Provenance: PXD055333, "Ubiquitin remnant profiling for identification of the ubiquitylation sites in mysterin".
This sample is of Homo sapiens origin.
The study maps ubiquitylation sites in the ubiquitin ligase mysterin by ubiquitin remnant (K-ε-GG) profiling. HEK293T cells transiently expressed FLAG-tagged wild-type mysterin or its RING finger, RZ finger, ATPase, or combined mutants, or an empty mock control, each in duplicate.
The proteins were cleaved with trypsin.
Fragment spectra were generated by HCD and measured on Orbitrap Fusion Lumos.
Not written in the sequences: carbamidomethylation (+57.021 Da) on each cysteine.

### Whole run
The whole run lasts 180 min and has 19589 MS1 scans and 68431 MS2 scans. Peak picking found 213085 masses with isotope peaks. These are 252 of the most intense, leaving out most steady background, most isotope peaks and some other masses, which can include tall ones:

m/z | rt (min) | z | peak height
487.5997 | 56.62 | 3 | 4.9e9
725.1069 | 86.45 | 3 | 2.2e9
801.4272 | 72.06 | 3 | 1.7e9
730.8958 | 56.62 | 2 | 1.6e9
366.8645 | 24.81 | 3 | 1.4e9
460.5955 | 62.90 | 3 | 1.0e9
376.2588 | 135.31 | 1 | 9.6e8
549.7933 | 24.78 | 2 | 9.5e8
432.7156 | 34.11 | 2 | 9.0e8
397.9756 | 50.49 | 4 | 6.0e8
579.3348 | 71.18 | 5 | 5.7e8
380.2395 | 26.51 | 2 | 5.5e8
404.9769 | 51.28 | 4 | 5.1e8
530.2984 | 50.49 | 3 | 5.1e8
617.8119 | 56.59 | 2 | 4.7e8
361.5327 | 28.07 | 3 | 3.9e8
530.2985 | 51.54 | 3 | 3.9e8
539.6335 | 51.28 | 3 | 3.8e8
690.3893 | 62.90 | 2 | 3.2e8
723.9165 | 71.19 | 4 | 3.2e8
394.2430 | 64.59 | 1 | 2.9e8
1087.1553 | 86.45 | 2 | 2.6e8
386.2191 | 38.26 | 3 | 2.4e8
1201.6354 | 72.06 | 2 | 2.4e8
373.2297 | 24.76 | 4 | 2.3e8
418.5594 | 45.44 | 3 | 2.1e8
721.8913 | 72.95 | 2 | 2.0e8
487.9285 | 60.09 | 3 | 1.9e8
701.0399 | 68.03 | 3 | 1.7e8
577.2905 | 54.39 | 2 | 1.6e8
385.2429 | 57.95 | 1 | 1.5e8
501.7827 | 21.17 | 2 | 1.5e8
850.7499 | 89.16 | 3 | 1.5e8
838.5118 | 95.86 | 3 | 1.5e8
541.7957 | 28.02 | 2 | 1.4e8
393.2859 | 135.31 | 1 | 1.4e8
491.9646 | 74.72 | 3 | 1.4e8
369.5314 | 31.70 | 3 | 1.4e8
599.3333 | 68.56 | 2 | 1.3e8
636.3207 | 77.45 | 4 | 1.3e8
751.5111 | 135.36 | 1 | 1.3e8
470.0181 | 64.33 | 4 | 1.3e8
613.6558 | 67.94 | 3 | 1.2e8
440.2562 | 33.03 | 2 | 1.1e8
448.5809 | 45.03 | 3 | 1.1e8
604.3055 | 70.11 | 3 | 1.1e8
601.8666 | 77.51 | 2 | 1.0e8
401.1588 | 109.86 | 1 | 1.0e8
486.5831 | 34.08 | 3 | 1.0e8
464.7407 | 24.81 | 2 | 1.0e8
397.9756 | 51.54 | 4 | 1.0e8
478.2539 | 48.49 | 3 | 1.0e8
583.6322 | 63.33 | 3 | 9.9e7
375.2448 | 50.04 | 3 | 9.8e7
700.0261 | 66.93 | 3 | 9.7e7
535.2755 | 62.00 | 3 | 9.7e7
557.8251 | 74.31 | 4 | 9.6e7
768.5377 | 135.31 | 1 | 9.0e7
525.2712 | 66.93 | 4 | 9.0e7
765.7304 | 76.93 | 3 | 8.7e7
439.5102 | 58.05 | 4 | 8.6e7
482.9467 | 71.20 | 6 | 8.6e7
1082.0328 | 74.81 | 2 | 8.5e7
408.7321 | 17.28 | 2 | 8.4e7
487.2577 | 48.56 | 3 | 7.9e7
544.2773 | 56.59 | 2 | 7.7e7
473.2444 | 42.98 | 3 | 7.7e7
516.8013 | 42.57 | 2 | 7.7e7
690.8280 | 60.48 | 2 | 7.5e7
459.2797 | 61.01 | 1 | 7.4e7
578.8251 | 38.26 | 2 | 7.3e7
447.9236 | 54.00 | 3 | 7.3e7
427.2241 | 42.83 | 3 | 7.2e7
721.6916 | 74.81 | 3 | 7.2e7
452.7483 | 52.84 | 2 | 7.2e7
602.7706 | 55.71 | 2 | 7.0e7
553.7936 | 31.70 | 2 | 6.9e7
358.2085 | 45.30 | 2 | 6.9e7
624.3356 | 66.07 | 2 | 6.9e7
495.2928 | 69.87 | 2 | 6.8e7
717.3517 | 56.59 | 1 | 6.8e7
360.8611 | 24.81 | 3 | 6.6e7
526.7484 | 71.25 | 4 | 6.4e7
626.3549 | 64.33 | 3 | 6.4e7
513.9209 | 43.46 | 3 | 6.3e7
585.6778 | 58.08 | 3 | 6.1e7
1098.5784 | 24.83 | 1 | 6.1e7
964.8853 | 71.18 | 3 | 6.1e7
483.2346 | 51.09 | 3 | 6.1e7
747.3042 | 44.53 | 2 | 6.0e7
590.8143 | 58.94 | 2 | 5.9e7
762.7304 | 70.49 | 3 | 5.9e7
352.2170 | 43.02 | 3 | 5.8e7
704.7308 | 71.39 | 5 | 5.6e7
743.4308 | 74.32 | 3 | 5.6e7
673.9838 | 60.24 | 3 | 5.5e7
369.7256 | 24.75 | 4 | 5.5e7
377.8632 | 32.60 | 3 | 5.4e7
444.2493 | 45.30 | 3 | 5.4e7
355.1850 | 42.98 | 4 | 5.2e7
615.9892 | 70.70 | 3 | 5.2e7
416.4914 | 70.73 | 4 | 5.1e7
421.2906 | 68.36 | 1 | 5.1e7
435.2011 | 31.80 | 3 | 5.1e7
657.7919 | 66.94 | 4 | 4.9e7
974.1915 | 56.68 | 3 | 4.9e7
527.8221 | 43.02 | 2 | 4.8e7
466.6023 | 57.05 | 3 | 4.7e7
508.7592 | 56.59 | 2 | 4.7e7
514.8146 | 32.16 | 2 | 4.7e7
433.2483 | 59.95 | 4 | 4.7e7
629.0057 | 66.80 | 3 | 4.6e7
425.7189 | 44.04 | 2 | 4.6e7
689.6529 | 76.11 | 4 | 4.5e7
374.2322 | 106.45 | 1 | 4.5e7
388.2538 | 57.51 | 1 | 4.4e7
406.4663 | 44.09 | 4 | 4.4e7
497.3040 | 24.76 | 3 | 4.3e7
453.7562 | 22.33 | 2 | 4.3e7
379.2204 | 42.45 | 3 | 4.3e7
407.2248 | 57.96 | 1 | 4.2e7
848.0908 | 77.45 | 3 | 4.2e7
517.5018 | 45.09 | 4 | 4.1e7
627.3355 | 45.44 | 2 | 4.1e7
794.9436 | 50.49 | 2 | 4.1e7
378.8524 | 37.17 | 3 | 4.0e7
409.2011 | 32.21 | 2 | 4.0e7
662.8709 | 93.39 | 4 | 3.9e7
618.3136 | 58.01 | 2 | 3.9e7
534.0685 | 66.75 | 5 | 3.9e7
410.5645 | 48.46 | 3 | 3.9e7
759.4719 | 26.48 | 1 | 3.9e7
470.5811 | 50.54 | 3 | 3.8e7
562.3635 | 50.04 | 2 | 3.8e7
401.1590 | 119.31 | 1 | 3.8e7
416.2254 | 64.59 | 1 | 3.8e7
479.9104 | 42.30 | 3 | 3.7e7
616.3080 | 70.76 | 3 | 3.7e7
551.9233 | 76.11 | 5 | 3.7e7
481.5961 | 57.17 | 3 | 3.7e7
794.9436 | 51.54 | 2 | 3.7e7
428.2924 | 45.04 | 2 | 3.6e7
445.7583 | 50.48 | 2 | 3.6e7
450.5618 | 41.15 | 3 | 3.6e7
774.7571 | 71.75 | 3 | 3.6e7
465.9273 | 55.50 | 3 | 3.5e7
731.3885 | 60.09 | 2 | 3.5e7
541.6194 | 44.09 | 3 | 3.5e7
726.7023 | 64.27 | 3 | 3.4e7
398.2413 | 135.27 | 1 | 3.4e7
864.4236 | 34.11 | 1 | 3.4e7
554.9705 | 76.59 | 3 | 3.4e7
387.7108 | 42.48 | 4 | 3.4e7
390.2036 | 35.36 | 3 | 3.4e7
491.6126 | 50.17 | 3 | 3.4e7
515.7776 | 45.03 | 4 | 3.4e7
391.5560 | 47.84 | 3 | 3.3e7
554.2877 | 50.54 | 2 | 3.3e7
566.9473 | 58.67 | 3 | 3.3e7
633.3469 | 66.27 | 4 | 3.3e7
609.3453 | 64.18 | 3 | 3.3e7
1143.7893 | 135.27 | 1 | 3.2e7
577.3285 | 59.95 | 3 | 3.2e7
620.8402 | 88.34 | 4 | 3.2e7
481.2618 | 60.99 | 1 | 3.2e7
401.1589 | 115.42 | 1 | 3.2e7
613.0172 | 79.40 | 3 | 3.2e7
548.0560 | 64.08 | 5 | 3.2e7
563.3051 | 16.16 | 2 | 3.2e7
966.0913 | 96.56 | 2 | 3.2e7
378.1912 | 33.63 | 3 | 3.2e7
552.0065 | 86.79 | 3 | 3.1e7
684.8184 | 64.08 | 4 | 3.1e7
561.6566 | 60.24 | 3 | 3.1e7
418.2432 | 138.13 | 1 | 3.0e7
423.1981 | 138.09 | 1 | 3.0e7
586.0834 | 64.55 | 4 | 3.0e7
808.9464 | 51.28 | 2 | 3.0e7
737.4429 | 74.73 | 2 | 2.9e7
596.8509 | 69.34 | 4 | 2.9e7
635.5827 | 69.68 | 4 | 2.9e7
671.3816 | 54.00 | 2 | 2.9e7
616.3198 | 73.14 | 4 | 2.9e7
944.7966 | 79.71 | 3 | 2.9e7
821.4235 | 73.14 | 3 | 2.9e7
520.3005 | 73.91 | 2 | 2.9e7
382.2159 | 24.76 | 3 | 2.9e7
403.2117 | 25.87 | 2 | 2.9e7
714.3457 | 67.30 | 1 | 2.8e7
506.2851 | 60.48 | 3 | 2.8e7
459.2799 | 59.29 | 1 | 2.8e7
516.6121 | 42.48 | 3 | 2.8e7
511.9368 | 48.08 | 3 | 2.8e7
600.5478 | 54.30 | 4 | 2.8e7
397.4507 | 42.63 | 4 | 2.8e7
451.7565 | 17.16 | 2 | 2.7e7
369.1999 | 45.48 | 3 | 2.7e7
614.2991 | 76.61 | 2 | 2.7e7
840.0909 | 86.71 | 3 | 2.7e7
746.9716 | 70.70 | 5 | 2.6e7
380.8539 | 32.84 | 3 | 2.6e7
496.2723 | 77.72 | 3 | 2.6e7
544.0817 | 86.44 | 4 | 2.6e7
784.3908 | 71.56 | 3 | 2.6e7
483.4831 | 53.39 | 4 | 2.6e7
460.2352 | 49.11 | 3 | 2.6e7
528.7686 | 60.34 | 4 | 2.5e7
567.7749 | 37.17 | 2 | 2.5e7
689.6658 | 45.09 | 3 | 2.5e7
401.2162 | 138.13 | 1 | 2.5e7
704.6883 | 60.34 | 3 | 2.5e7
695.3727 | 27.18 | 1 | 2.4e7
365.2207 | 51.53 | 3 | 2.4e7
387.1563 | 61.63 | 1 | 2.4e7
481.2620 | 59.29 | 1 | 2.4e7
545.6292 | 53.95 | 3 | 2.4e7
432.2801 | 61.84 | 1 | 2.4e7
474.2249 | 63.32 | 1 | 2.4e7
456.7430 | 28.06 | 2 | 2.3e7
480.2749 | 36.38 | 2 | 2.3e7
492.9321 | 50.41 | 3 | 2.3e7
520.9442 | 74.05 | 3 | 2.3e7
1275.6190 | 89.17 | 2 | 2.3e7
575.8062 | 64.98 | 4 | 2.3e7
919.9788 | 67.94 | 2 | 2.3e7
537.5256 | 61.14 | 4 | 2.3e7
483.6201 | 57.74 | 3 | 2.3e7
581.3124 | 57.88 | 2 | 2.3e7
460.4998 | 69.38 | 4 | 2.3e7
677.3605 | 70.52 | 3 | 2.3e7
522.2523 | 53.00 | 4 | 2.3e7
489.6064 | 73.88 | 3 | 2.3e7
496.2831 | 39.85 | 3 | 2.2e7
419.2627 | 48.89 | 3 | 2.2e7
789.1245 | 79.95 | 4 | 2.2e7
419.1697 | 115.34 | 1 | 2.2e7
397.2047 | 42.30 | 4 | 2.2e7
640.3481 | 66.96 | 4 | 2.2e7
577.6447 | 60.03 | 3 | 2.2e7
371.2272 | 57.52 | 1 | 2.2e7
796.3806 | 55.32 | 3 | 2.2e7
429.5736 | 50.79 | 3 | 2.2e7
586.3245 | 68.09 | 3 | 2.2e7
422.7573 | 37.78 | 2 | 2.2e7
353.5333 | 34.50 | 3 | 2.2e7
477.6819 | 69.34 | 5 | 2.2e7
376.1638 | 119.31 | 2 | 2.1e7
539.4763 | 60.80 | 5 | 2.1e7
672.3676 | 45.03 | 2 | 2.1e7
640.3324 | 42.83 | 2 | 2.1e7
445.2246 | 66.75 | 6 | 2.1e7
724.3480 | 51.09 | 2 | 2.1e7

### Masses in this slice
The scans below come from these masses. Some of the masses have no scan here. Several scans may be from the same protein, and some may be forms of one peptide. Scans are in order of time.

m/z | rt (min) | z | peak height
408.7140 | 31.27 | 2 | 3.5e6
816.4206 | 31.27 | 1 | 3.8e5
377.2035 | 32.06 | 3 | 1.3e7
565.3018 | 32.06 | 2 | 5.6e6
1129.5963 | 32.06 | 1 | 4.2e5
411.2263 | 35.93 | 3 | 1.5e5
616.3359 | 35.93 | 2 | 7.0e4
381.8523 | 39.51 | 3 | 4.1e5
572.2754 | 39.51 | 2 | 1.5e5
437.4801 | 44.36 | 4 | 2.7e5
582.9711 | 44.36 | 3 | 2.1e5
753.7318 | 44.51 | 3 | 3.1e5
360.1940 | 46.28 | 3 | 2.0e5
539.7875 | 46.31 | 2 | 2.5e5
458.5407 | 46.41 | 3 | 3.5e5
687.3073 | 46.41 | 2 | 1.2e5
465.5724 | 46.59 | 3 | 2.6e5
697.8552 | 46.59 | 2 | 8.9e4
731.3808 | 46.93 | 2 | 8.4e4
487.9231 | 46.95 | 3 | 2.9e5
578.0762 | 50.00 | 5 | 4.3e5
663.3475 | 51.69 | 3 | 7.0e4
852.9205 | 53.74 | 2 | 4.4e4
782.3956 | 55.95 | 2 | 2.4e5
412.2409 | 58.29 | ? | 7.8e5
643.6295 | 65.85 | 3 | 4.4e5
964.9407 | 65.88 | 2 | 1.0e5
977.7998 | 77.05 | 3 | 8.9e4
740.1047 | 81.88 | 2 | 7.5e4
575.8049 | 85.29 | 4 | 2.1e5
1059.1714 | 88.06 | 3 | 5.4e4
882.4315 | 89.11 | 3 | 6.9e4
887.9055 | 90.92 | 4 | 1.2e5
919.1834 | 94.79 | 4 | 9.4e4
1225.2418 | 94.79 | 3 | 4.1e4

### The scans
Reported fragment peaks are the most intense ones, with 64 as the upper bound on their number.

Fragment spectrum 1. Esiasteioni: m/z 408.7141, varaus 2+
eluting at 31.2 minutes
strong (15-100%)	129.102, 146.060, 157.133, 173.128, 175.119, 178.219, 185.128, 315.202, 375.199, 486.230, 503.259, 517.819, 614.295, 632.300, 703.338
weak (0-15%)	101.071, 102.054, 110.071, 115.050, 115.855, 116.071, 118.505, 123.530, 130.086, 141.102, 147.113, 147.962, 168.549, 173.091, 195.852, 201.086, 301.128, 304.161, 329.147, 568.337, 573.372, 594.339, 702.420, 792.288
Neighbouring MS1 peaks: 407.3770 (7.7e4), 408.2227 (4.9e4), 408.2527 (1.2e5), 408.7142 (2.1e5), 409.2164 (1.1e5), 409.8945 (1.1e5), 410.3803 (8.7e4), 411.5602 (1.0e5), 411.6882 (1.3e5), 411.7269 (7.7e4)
Identified fragments:
mz,ion
101.071,imm(Q)
102.054,imm(E)
157.133,a2
173.091,internal-AE-CO
175.119,y1
185.128,b2
201.086,internal-AE
304.161,y2
329.147,internal-AEQ
375.199,y3
486.230,y4-NH3
503.259,y4
614.295,y5-H2O
632.300,y5
703.338,y6
Candidate peptides:
1. LAEQAER: 99%
From: 14-3-3 protein epsilon (YWHAE, P62258) (or a close relative)

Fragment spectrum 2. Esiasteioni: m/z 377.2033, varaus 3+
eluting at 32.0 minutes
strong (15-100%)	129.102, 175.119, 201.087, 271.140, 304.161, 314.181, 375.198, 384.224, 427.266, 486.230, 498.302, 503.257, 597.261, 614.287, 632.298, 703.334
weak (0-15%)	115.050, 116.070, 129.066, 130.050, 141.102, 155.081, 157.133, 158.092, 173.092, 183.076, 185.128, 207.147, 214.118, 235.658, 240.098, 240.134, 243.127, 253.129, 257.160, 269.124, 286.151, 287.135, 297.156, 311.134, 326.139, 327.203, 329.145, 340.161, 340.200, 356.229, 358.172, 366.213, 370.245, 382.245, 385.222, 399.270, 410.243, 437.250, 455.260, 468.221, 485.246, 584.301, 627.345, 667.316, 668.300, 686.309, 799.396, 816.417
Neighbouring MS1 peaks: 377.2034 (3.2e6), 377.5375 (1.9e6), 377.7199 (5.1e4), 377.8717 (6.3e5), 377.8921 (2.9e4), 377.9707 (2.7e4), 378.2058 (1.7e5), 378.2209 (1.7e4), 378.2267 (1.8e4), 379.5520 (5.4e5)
Compared with scan 1, this peptide measures about 313.17 Da heavier. The peaks in common include that scan's y1, y2, y3, y4, y5 and y6. Shifted by that mass: that scan's b2 to 498.302 (b4 here).
Identified fragments:
mz,ion
157.133,internal-LA-CO
158.092,y1-NH3
173.092,internal-AE-CO
175.119,y1
183.076,internal-AE-H2O
185.128,internal-LA
201.087,internal-AE
243.127,y4-H2O++
286.151,y2-H2O
287.135,y2-NH3
297.156,b2-NH3
304.161,y2
311.134,internal-AEQ-H2O
314.181,b2
329.145,internal-AEQ
356.229,internal-K[+114.0429]L
358.172,y3-NH3
375.198,y3
399.270,a3
410.243,b3-NH3
427.266,b3
485.246,y4-H2O
486.230,y4-NH3
498.302,b4
503.257,y4
614.287,y5-H2O
627.345,b5
632.298,y5
686.309,y6-NH3
703.334,y6
799.396,y7-NH3
816.417,y7
Candidate peptides:
1. AK[+114.0429]LAEQAER: 99%
From: 14-3-3 protein epsilon (YWHAE, P62258) (or a close relative)

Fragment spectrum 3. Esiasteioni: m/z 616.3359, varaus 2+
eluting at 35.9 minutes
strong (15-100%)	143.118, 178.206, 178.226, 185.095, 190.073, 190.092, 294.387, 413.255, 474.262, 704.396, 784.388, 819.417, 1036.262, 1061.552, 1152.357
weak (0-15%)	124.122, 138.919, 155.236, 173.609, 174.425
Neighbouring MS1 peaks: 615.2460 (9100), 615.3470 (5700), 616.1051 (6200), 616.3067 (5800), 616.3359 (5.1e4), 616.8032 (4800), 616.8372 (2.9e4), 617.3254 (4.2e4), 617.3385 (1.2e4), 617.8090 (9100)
Identified fragments:
mz,ion
143.118,a2
413.255,b3
704.396,y7
819.417,y8
1061.552,y9
Candidate peptides:
1. AVK[+114.0429]DATNTGIK: 90%
From: Methionine aminopeptidase 2 (METAP2, P50579)

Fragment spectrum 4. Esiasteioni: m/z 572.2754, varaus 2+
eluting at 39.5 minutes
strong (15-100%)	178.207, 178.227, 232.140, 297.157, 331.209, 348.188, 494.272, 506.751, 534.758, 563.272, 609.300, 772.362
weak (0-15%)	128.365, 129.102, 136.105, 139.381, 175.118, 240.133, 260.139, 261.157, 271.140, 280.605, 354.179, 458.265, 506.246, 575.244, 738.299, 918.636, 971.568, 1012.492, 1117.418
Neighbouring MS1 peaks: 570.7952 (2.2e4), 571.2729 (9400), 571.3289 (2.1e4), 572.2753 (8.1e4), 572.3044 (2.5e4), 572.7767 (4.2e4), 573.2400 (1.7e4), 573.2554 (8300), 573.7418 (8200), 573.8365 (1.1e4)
Identified fragments:
mz,ion
175.118,y1
232.140,y2
331.209,y3
354.179,b2-H2O
494.272,y4
563.272,precursor-H2O++
609.300,y5
772.362,y6
Candidate peptides:
1. EK[+114.0429]YDYVGR: 99%
From: Membrane-associated progesterone receptor component 2 (PGRMC2, O15173)

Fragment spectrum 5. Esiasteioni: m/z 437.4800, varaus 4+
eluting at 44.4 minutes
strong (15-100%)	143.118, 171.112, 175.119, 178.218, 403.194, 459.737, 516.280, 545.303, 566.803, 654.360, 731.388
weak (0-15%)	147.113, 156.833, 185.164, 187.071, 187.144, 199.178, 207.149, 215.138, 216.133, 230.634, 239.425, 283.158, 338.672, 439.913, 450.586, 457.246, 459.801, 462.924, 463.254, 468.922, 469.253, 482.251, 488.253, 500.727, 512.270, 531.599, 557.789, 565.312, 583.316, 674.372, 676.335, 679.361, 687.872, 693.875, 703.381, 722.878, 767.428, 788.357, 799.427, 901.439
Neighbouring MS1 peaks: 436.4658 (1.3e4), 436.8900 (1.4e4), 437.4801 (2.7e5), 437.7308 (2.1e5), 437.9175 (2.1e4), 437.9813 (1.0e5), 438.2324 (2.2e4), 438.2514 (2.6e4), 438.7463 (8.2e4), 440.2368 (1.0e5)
Identified fragments:
mz,ion
143.118,a2
171.112,b2
175.119,y1
187.071,internal-AD
187.144,internal-TL-CO
215.138,internal-TL
230.634,y3++
338.672,y5++
403.194,y6++
459.737,y7++
463.254,b8-NH3++
516.280,y8++
557.789,y9-H2O++
566.803,y9++
676.335,y5
679.361,y10-NH3++
687.872,y10++
722.878,y11-NH3++
731.388,y11++
788.357,y6-NH3
901.439,y7-NH3
Candidate peptides:
1. VADSK[+114.0429]TLLESERER: 99%
From: Ribonuclease H2 subunit A (RNASEH2A, O75792)

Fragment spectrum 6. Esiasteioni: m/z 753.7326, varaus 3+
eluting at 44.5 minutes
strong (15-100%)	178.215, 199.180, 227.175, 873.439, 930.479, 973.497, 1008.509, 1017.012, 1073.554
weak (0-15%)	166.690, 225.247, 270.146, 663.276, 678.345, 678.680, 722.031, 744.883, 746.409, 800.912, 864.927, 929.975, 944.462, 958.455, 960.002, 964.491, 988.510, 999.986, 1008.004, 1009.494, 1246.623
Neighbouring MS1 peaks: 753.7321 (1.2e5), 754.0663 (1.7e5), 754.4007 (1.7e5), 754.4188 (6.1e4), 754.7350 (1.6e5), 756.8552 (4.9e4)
Identified fragments:
mz,ion
199.180,a2
227.175,b2
678.345,y17+++
678.680,y17+++ isotope
744.883,y12++
746.409,y7
864.927,y14-NH3++
873.439,y14++
929.975,y15++
964.491,y16-H2O++
973.497,y16++
1008.004,y17-H2O++
1008.509,y17-NH3++
1017.012,y17++
1073.554,y18++
1246.623,y11
Candidate peptides:
1. IISSIEQK[+114.0429]EENKGGEDKLK: 70%
2. IISSIEQKEENK[+114.0429]GGEDKLK: 15%
The site of the modification is ambiguous.
From: 14-3-3 protein epsilon (YWHAE, P62258)

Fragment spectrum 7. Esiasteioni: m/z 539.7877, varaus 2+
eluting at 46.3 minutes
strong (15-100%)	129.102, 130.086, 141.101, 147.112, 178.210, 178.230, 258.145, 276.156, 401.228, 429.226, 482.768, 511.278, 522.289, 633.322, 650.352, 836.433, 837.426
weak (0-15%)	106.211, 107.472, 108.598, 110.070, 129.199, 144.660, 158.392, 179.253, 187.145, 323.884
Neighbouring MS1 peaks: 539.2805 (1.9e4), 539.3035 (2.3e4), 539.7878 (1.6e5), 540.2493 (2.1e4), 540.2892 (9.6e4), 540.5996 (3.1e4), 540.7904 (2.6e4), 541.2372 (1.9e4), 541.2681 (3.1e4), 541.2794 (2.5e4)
Identified fragments:
mz,ion
129.102,y1-H2O
130.086,y1-NH3
147.112,y1
258.145,y2-H2O
276.156,y2
401.228,a2
429.226,b2
522.289,y4
633.322,y5-NH3
650.352,y5
836.433,y6
Candidate peptides:
1. K[+114.0429]WQFVEK: 99%
From: Ribonuclease H2 subunit A (RNASEH2A, O75792)

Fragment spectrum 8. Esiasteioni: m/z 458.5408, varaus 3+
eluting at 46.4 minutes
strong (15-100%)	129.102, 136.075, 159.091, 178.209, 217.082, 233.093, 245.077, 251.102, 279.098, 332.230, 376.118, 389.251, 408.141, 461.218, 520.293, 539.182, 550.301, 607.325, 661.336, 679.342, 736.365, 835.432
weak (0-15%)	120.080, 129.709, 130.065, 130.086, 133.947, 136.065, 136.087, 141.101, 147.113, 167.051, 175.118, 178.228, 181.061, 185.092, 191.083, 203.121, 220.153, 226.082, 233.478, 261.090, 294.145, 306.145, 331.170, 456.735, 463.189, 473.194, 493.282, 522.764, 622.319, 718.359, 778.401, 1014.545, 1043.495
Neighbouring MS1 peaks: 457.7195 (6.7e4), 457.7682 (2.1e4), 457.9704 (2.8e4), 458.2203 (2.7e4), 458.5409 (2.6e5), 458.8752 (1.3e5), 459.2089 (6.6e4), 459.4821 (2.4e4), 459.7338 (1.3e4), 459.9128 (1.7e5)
Identified fragments:
mz,ion
129.102,y1-H2O
130.086,y1-NH3
136.075,imm(Y)
147.113,y1
217.082,internal-ES
245.077,internal-DE
251.102,a2
261.090,b2-H2O
279.098,b2
376.118,internal-DEM
389.251,y2
408.141,b3
461.218,internal-SMK[+114.0429]
520.293,y3
539.182,b4
607.325,y4
718.359,y5-H2O
736.365,y5
835.432,y6
Candidate peptides:
1. YDEMVESMK[+114.0429]K: 99%
From: 14-3-3 protein epsilon (YWHAE, P62258)

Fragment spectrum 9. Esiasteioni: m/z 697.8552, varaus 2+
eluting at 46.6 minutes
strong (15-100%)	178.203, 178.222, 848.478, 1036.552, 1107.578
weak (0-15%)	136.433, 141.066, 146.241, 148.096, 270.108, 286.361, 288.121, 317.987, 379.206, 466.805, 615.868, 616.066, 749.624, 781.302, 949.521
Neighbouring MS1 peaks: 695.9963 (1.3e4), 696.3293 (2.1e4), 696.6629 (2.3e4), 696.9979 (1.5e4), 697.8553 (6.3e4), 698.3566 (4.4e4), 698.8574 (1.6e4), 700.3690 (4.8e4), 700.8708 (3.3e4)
Identified fragments:
mz,ion
141.066,b2-H2O
270.108,b3-H2O
288.121,b3
379.206,y3
848.478,y6
949.521,y7
1036.552,y8
1107.578,y9
Candidate peptides:
1. GTEASTK[+114.0429]NIFGR: 90%
From: CDK5 regulatory subunit-associated protein 3 (CDK5RAP3, Q96JB5)

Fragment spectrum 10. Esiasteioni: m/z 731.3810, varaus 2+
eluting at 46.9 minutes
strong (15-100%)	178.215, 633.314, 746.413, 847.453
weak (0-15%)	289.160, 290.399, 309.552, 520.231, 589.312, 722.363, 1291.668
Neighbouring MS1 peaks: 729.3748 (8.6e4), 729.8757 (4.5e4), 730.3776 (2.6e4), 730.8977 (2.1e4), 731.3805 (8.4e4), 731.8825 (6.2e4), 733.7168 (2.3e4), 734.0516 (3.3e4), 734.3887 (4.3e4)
Identified fragments:
mz,ion
520.231,y4
633.314,y5
722.363,precursor-H2O++
746.413,y6
847.453,y7
1291.668,y10
Candidate peptides:
1. VADSK[+114.0429]TLLESER: 90%
From: Ribonuclease H2 subunit A (RNASEH2A, O75792)

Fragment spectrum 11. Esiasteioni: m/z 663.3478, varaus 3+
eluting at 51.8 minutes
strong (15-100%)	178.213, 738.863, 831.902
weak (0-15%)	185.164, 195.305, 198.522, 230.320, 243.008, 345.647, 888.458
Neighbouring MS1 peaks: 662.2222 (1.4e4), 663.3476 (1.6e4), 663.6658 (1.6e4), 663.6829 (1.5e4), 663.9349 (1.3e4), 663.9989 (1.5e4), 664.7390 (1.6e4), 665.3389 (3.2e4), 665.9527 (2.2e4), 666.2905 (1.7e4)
Identified fragments:
mz,ion
185.164,a2
738.863,y12++
831.902,y13++
888.458,y14++
Candidate peptides:
1. VLLWGPAAVEHHK[+114.0429]TCR: 60%
From: Nucleolar pre-ribosomal-associated protein 1 (URB1, O60287), if the peptide is right

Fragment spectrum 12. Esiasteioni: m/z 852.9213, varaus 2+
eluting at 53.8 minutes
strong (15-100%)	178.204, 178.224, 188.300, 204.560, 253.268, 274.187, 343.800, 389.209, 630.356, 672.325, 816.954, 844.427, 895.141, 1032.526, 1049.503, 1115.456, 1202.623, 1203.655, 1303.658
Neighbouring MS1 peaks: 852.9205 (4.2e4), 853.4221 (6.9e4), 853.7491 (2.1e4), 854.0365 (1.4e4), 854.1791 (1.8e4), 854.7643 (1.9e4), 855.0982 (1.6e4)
Identified fragments:
mz,ion
274.187,y2
389.209,y3
630.356,y6
1032.526,y8
1202.623,y10
1303.658,y11
Candidate peptides:
1. DATNTGIK[+114.0429]CAGIDVR: 90%
From: Methionine aminopeptidase 2 (METAP2, P50579)

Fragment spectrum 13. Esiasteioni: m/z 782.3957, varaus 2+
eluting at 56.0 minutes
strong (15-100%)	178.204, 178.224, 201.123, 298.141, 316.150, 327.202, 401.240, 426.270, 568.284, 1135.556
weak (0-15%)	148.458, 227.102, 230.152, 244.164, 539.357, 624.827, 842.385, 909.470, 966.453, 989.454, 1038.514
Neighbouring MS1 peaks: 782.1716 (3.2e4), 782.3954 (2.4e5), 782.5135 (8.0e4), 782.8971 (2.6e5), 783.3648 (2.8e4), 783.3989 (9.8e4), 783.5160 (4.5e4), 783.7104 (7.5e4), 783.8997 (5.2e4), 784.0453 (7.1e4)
Identified fragments:
mz,ion
201.123,b2
227.102,internal-PE
298.141,b3-H2O
316.150,b3
568.284,y9++
624.827,y10++
909.470,y7
1038.514,y8
1135.556,y9
Candidate peptides:
1. LSDIPEGK[+114.0429]NMAFK: 80%
2. LSDIPEGKNMAFK[+114.0429]: 5%
The site of the modification is ambiguous.
From: Cytochrome b-c1 complex subunit Rieske, mitochondrial (UQCRFS1, P47985) (or a close relative)

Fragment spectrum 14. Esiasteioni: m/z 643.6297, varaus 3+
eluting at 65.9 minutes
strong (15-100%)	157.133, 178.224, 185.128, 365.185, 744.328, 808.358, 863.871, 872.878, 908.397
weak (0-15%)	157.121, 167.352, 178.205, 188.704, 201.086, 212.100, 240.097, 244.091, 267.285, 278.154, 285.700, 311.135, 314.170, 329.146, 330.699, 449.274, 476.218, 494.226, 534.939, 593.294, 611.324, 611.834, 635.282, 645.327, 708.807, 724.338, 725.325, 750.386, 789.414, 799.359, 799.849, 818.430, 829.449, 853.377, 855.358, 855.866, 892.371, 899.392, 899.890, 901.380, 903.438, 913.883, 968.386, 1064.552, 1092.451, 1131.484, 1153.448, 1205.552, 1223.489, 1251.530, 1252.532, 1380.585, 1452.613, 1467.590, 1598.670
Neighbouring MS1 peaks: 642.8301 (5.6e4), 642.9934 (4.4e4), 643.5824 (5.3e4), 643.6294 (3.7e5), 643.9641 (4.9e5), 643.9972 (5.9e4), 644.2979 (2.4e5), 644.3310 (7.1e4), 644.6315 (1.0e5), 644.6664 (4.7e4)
Identified fragments:
mz,ion
157.133,a2
185.128,b2
201.086,internal-AE
278.154,y2
311.135,internal-AEQ-H2O
314.170,b3
329.146,internal-AEQ
365.185,y3
476.218,y4-H2O
494.226,y4
593.294,y5
635.282,y10-H2O++
708.807,y11++
724.338,y6
744.328,y12++
799.359,y13-H2O++
799.849,y13-NH3++
808.358,y13++
853.377,y7
863.871,y14-H2O++
872.878,y14++
899.392,y15-H2O++
899.890,y15-NH3++
908.397,y15++
1205.552,b10
1598.670,y13-NH3
Candidate peptides:
1. LAEQAERYDEMVESMK: 99%
From: 14-3-3 protein epsilon (YWHAE, P62258)

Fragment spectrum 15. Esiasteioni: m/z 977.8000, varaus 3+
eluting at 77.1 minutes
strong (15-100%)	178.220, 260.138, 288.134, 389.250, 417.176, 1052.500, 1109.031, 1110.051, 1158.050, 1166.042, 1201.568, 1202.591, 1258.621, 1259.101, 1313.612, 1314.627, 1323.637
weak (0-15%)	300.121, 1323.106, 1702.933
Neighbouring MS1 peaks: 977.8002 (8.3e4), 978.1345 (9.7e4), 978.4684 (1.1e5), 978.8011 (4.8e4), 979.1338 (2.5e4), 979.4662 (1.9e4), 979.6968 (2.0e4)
Identified fragments:
mz,ion
260.138,a2
288.134,b2
389.250,y2
417.176,b3
1109.031,y17++
1166.042,y18++
1201.568,y19++
Candidate peptides:
1. TWELANNMQEAQSIDEIYKYDK[+114.0429]K: 80%
From: COP9 signalosome complex subunit 5 (COPS5, Q92905), if the peptide is right

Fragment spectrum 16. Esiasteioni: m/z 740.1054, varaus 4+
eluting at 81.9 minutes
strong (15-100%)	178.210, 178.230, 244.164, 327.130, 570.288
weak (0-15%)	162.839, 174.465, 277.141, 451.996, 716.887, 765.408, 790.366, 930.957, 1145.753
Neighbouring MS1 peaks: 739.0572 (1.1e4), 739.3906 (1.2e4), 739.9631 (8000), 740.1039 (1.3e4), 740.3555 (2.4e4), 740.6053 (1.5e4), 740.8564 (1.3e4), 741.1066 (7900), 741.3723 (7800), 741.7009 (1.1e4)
Identified fragments:
mz,ion
244.164,y2
327.130,internal-PND
570.288,y5
765.408,b11++
790.366,y7
930.957,b14++
Candidate peptides:
1. K[+114.0429]WQFVEKLQDLDTDYGSGYPNDPK: 35%
2. KWQFVEK[+114.0429]LQDLDTDYGSGYPNDPK: 20%
The site of the modification is ambiguous.
From: Ribonuclease H2 subunit A (RNASEH2A, O75792), if the peptide is right

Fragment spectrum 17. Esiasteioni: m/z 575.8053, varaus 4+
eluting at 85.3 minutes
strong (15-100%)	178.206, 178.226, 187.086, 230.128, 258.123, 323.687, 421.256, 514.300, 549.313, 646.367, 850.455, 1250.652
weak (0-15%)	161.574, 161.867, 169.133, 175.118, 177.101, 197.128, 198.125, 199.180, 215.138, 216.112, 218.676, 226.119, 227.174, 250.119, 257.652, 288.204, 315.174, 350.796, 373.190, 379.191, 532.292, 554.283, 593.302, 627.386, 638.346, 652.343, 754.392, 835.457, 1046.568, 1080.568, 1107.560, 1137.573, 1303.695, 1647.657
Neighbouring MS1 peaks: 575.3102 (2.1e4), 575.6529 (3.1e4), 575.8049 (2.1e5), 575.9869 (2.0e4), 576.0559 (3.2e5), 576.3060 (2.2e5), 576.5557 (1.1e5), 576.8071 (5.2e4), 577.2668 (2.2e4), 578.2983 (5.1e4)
Identified fragments:
mz,ion
169.133,internal-PV-CO
175.118,y1
197.128,internal-PV
198.125,internal-PQ-CO
226.119,internal-PQ
230.128,a2
258.123,b2
315.174,y5-NH3++
323.687,y5++
373.190,internal-FPQ
421.256,y3
532.292,y4-NH3
549.313,y4
554.283,b8++
646.367,y5
652.343,b10++
754.392,b12++
850.455,y7
1107.560,b8
1303.695,b10
Candidate peptides:
1. AWLK[+114.0429]EHVEPVFGFPQFVR: 99%
From: Ribonuclease H2 subunit A (RNASEH2A, O75792)

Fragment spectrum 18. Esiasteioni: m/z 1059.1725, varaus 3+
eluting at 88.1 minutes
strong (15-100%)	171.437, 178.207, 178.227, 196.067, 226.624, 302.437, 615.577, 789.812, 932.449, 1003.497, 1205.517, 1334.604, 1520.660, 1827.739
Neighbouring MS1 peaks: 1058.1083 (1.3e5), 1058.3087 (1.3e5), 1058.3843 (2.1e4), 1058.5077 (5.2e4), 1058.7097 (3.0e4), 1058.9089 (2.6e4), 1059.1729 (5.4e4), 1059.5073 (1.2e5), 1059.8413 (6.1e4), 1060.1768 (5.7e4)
Identified fragments:
mz,ion
932.449,y8
1003.497,y9
1205.517,y11
1334.604,y12
1520.660,y13
Candidate peptides:
1. TAQTILEK[+114.0429]EAEDVIWEDSASENQEGLR: 60%
From: Ribonuclease H2 subunit A (RNASEH2A, O75792), if the peptide is right

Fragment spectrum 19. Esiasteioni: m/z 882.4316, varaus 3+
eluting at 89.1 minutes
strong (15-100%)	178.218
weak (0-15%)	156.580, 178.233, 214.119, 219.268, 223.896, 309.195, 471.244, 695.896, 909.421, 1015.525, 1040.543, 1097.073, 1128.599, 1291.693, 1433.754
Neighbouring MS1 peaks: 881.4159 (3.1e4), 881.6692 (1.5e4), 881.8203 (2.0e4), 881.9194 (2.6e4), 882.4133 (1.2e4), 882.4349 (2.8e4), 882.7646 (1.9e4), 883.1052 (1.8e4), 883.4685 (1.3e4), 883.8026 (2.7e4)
Identified fragments:
mz,ion
214.119,b2
1015.525,y8
1128.599,y9
1291.693,y10
1433.754,y12
Candidate peptides:
1. VNAQAAAYEYMAAYIENAK[+114.0429]QVGR: 60%
From: COP9 signalosome complex subunit 5 (COPS5, Q92905), if the peptide is right

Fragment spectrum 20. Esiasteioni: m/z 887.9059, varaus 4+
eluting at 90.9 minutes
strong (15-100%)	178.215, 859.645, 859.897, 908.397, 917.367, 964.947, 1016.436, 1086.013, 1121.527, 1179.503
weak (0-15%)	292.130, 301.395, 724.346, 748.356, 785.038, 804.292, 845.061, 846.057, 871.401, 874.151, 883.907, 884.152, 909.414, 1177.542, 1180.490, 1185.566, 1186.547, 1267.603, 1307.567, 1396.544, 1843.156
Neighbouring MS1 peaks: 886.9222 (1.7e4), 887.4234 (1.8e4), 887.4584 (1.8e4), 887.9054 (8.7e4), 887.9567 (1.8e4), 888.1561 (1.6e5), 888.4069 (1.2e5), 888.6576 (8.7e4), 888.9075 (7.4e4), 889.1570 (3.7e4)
Identified fragments:
mz,ion
292.130,internal-YQ
724.346,y6
804.292,b6
845.061,y20+++
908.397,y15++
917.367,b7
964.947,y16++
1016.436,b8
1086.013,y17++
1121.527,y18++
1179.503,b9
1185.566,y19++
1307.567,b10
Candidate peptides:
1. [+42.0106]-MDDREDLVYQAK[+114.0429]LAEQAERYDEMVESMK: 90%
From: 14-3-3 protein epsilon (YWHAE, P62258)

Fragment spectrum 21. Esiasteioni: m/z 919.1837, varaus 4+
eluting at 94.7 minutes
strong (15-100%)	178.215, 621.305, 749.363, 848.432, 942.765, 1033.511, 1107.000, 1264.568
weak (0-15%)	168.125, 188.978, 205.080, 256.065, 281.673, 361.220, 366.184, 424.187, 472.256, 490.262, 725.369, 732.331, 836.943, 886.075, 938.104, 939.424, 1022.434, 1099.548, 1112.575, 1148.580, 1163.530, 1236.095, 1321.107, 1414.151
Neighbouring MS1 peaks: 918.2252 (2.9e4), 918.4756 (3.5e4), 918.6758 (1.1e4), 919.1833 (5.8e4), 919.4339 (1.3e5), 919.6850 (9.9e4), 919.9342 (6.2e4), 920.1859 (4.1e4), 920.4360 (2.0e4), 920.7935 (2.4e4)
Identified fragments:
mz,ion
361.220,y3
366.184,y6-H2O++
472.256,b5-H2O
490.262,b5
621.305,y5
732.331,y6-NH3
749.363,y6
848.432,y7
942.765,b24+++
1033.511,y9
1107.000,b18++
1163.530,b19++
1264.568,b21++
1321.107,b22++
Candidate peptides:
1. GLATFCLDK[+114.0429]DALRDEYDDLSDLNAVQMESVR: 90%
From: Membrane-associated progesterone receptor component 2 (PGRMC2, O15173)

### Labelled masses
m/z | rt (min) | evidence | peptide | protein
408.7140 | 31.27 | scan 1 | LAEQAER | YWHAE (or a close relative)
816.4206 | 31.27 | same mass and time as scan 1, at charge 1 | LAEQAER | YWHAE (or a close relative)
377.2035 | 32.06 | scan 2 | AK[+114.0429]LAEQAER | YWHAE (or a close relative)
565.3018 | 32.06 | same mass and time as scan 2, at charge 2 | AK[+114.0429]LAEQAER | YWHAE (or a close relative)
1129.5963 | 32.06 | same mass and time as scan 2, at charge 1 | AK[+114.0429]LAEQAER | YWHAE (or a close relative)
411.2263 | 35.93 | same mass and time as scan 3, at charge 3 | AVK[+114.0429]DATNTGIK | METAP2
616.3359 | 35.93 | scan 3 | AVK[+114.0429]DATNTGIK | METAP2
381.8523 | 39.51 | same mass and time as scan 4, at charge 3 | EK[+114.0429]YDYVGR | PGRMC2
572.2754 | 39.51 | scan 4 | EK[+114.0429]YDYVGR | PGRMC2
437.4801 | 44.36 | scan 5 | VADSK[+114.0429]TLLESERER | RNASEH2A
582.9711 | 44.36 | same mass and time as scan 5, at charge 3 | VADSK[+114.0429]TLLESERER | RNASEH2A
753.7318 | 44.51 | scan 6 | IISSIEQK[+114.0429]EENKGGEDKLK (site uncertain) | YWHAE
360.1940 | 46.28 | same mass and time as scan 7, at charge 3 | K[+114.0429]WQFVEK | RNASEH2A
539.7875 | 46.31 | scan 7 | K[+114.0429]WQFVEK | RNASEH2A
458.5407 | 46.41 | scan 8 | YDEMVESMK[+114.0429]K | YWHAE
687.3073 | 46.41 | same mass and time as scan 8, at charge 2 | YDEMVESMK[+114.0429]K | YWHAE
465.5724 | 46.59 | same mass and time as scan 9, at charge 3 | GTEASTK[+114.0429]NIFGR | CDK5RAP3
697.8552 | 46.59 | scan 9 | GTEASTK[+114.0429]NIFGR | CDK5RAP3
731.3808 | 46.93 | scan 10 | VADSK[+114.0429]TLLESER | RNASEH2A
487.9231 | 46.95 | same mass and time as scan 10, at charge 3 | VADSK[+114.0429]TLLESER | RNASEH2A
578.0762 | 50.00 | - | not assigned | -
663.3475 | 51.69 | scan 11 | VLLWGPAAVEHHK[+114.0429]TCR (uncertain) | URB1, if the peptide is right
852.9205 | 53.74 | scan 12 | DATNTGIK[+114.0429]CAGIDVR | METAP2
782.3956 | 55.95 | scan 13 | LSDIPEGK[+114.0429]NMAFK (site uncertain) | UQCRFS1 (or a close relative)
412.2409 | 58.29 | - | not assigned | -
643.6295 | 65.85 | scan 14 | LAEQAERYDEMVESMK | YWHAE
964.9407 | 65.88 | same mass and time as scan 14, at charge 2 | LAEQAERYDEMVESMK | YWHAE
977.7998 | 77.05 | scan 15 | TWELANNMQEAQSIDEIYKYDK[+114.0429]K (uncertain) | COPS5, if the peptide is right
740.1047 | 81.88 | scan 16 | K[+114.0429]WQFVEKLQDLDTDYGSGYPNDPK (only a guess) | RNASEH2A, if the peptide is right
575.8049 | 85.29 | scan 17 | AWLK[+114.0429]EHVEPVFGFPQFVR | RNASEH2A
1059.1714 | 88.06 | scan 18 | TAQTILEK[+114.0429]EAEDVIWEDSASENQEGLR (uncertain) | RNASEH2A, if the peptide is right
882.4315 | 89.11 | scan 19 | VNAQAAAYEYMAAYIENAK[+114.0429]QVGR (uncertain) | COPS5, if the peptide is right
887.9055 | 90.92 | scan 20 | [+42.0106]-MDDREDLVYQAK[+114.0429]LAEQAERYDEMVESMK | YWHAE
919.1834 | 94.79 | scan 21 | GLATFCLDK[+114.0429]DALRDEYDDLSDLNAVQMESVR | PGRMC2
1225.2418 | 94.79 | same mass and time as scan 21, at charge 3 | GLATFCLDK[+114.0429]DALRDEYDDLSDLNAVQMESVR | PGRMC2

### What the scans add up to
- Scans 1, 2, 6, 8, 14 and 20: 6 peptides of 14-3-3 protein epsilon (YWHAE, P62258). These scans cover residues 1-29 and 62-80 of its 255 residues. 2 of the peptides could also come from a close relative.
- Scans 3 and 12: 2 peptides of Methionine aminopeptidase 2 (METAP2, P50579). These scans cover residues 279-296 of its 478 residues.
- Scans 4 and 21: 2 peptides of Membrane-associated progesterone receptor component 2 (PGRMC2, O15173). These scans cover residues 154-184 and 192-199 of its 223 residues.
- Scans 5, 7, 10 and 17: 4 peptides of Ribonuclease H2 subunit A (RNASEH2A, O75792). These scans cover residues 65-78, 192-198 and 218-235 of its 299 residues. Scans 16 and 18 may belong here too.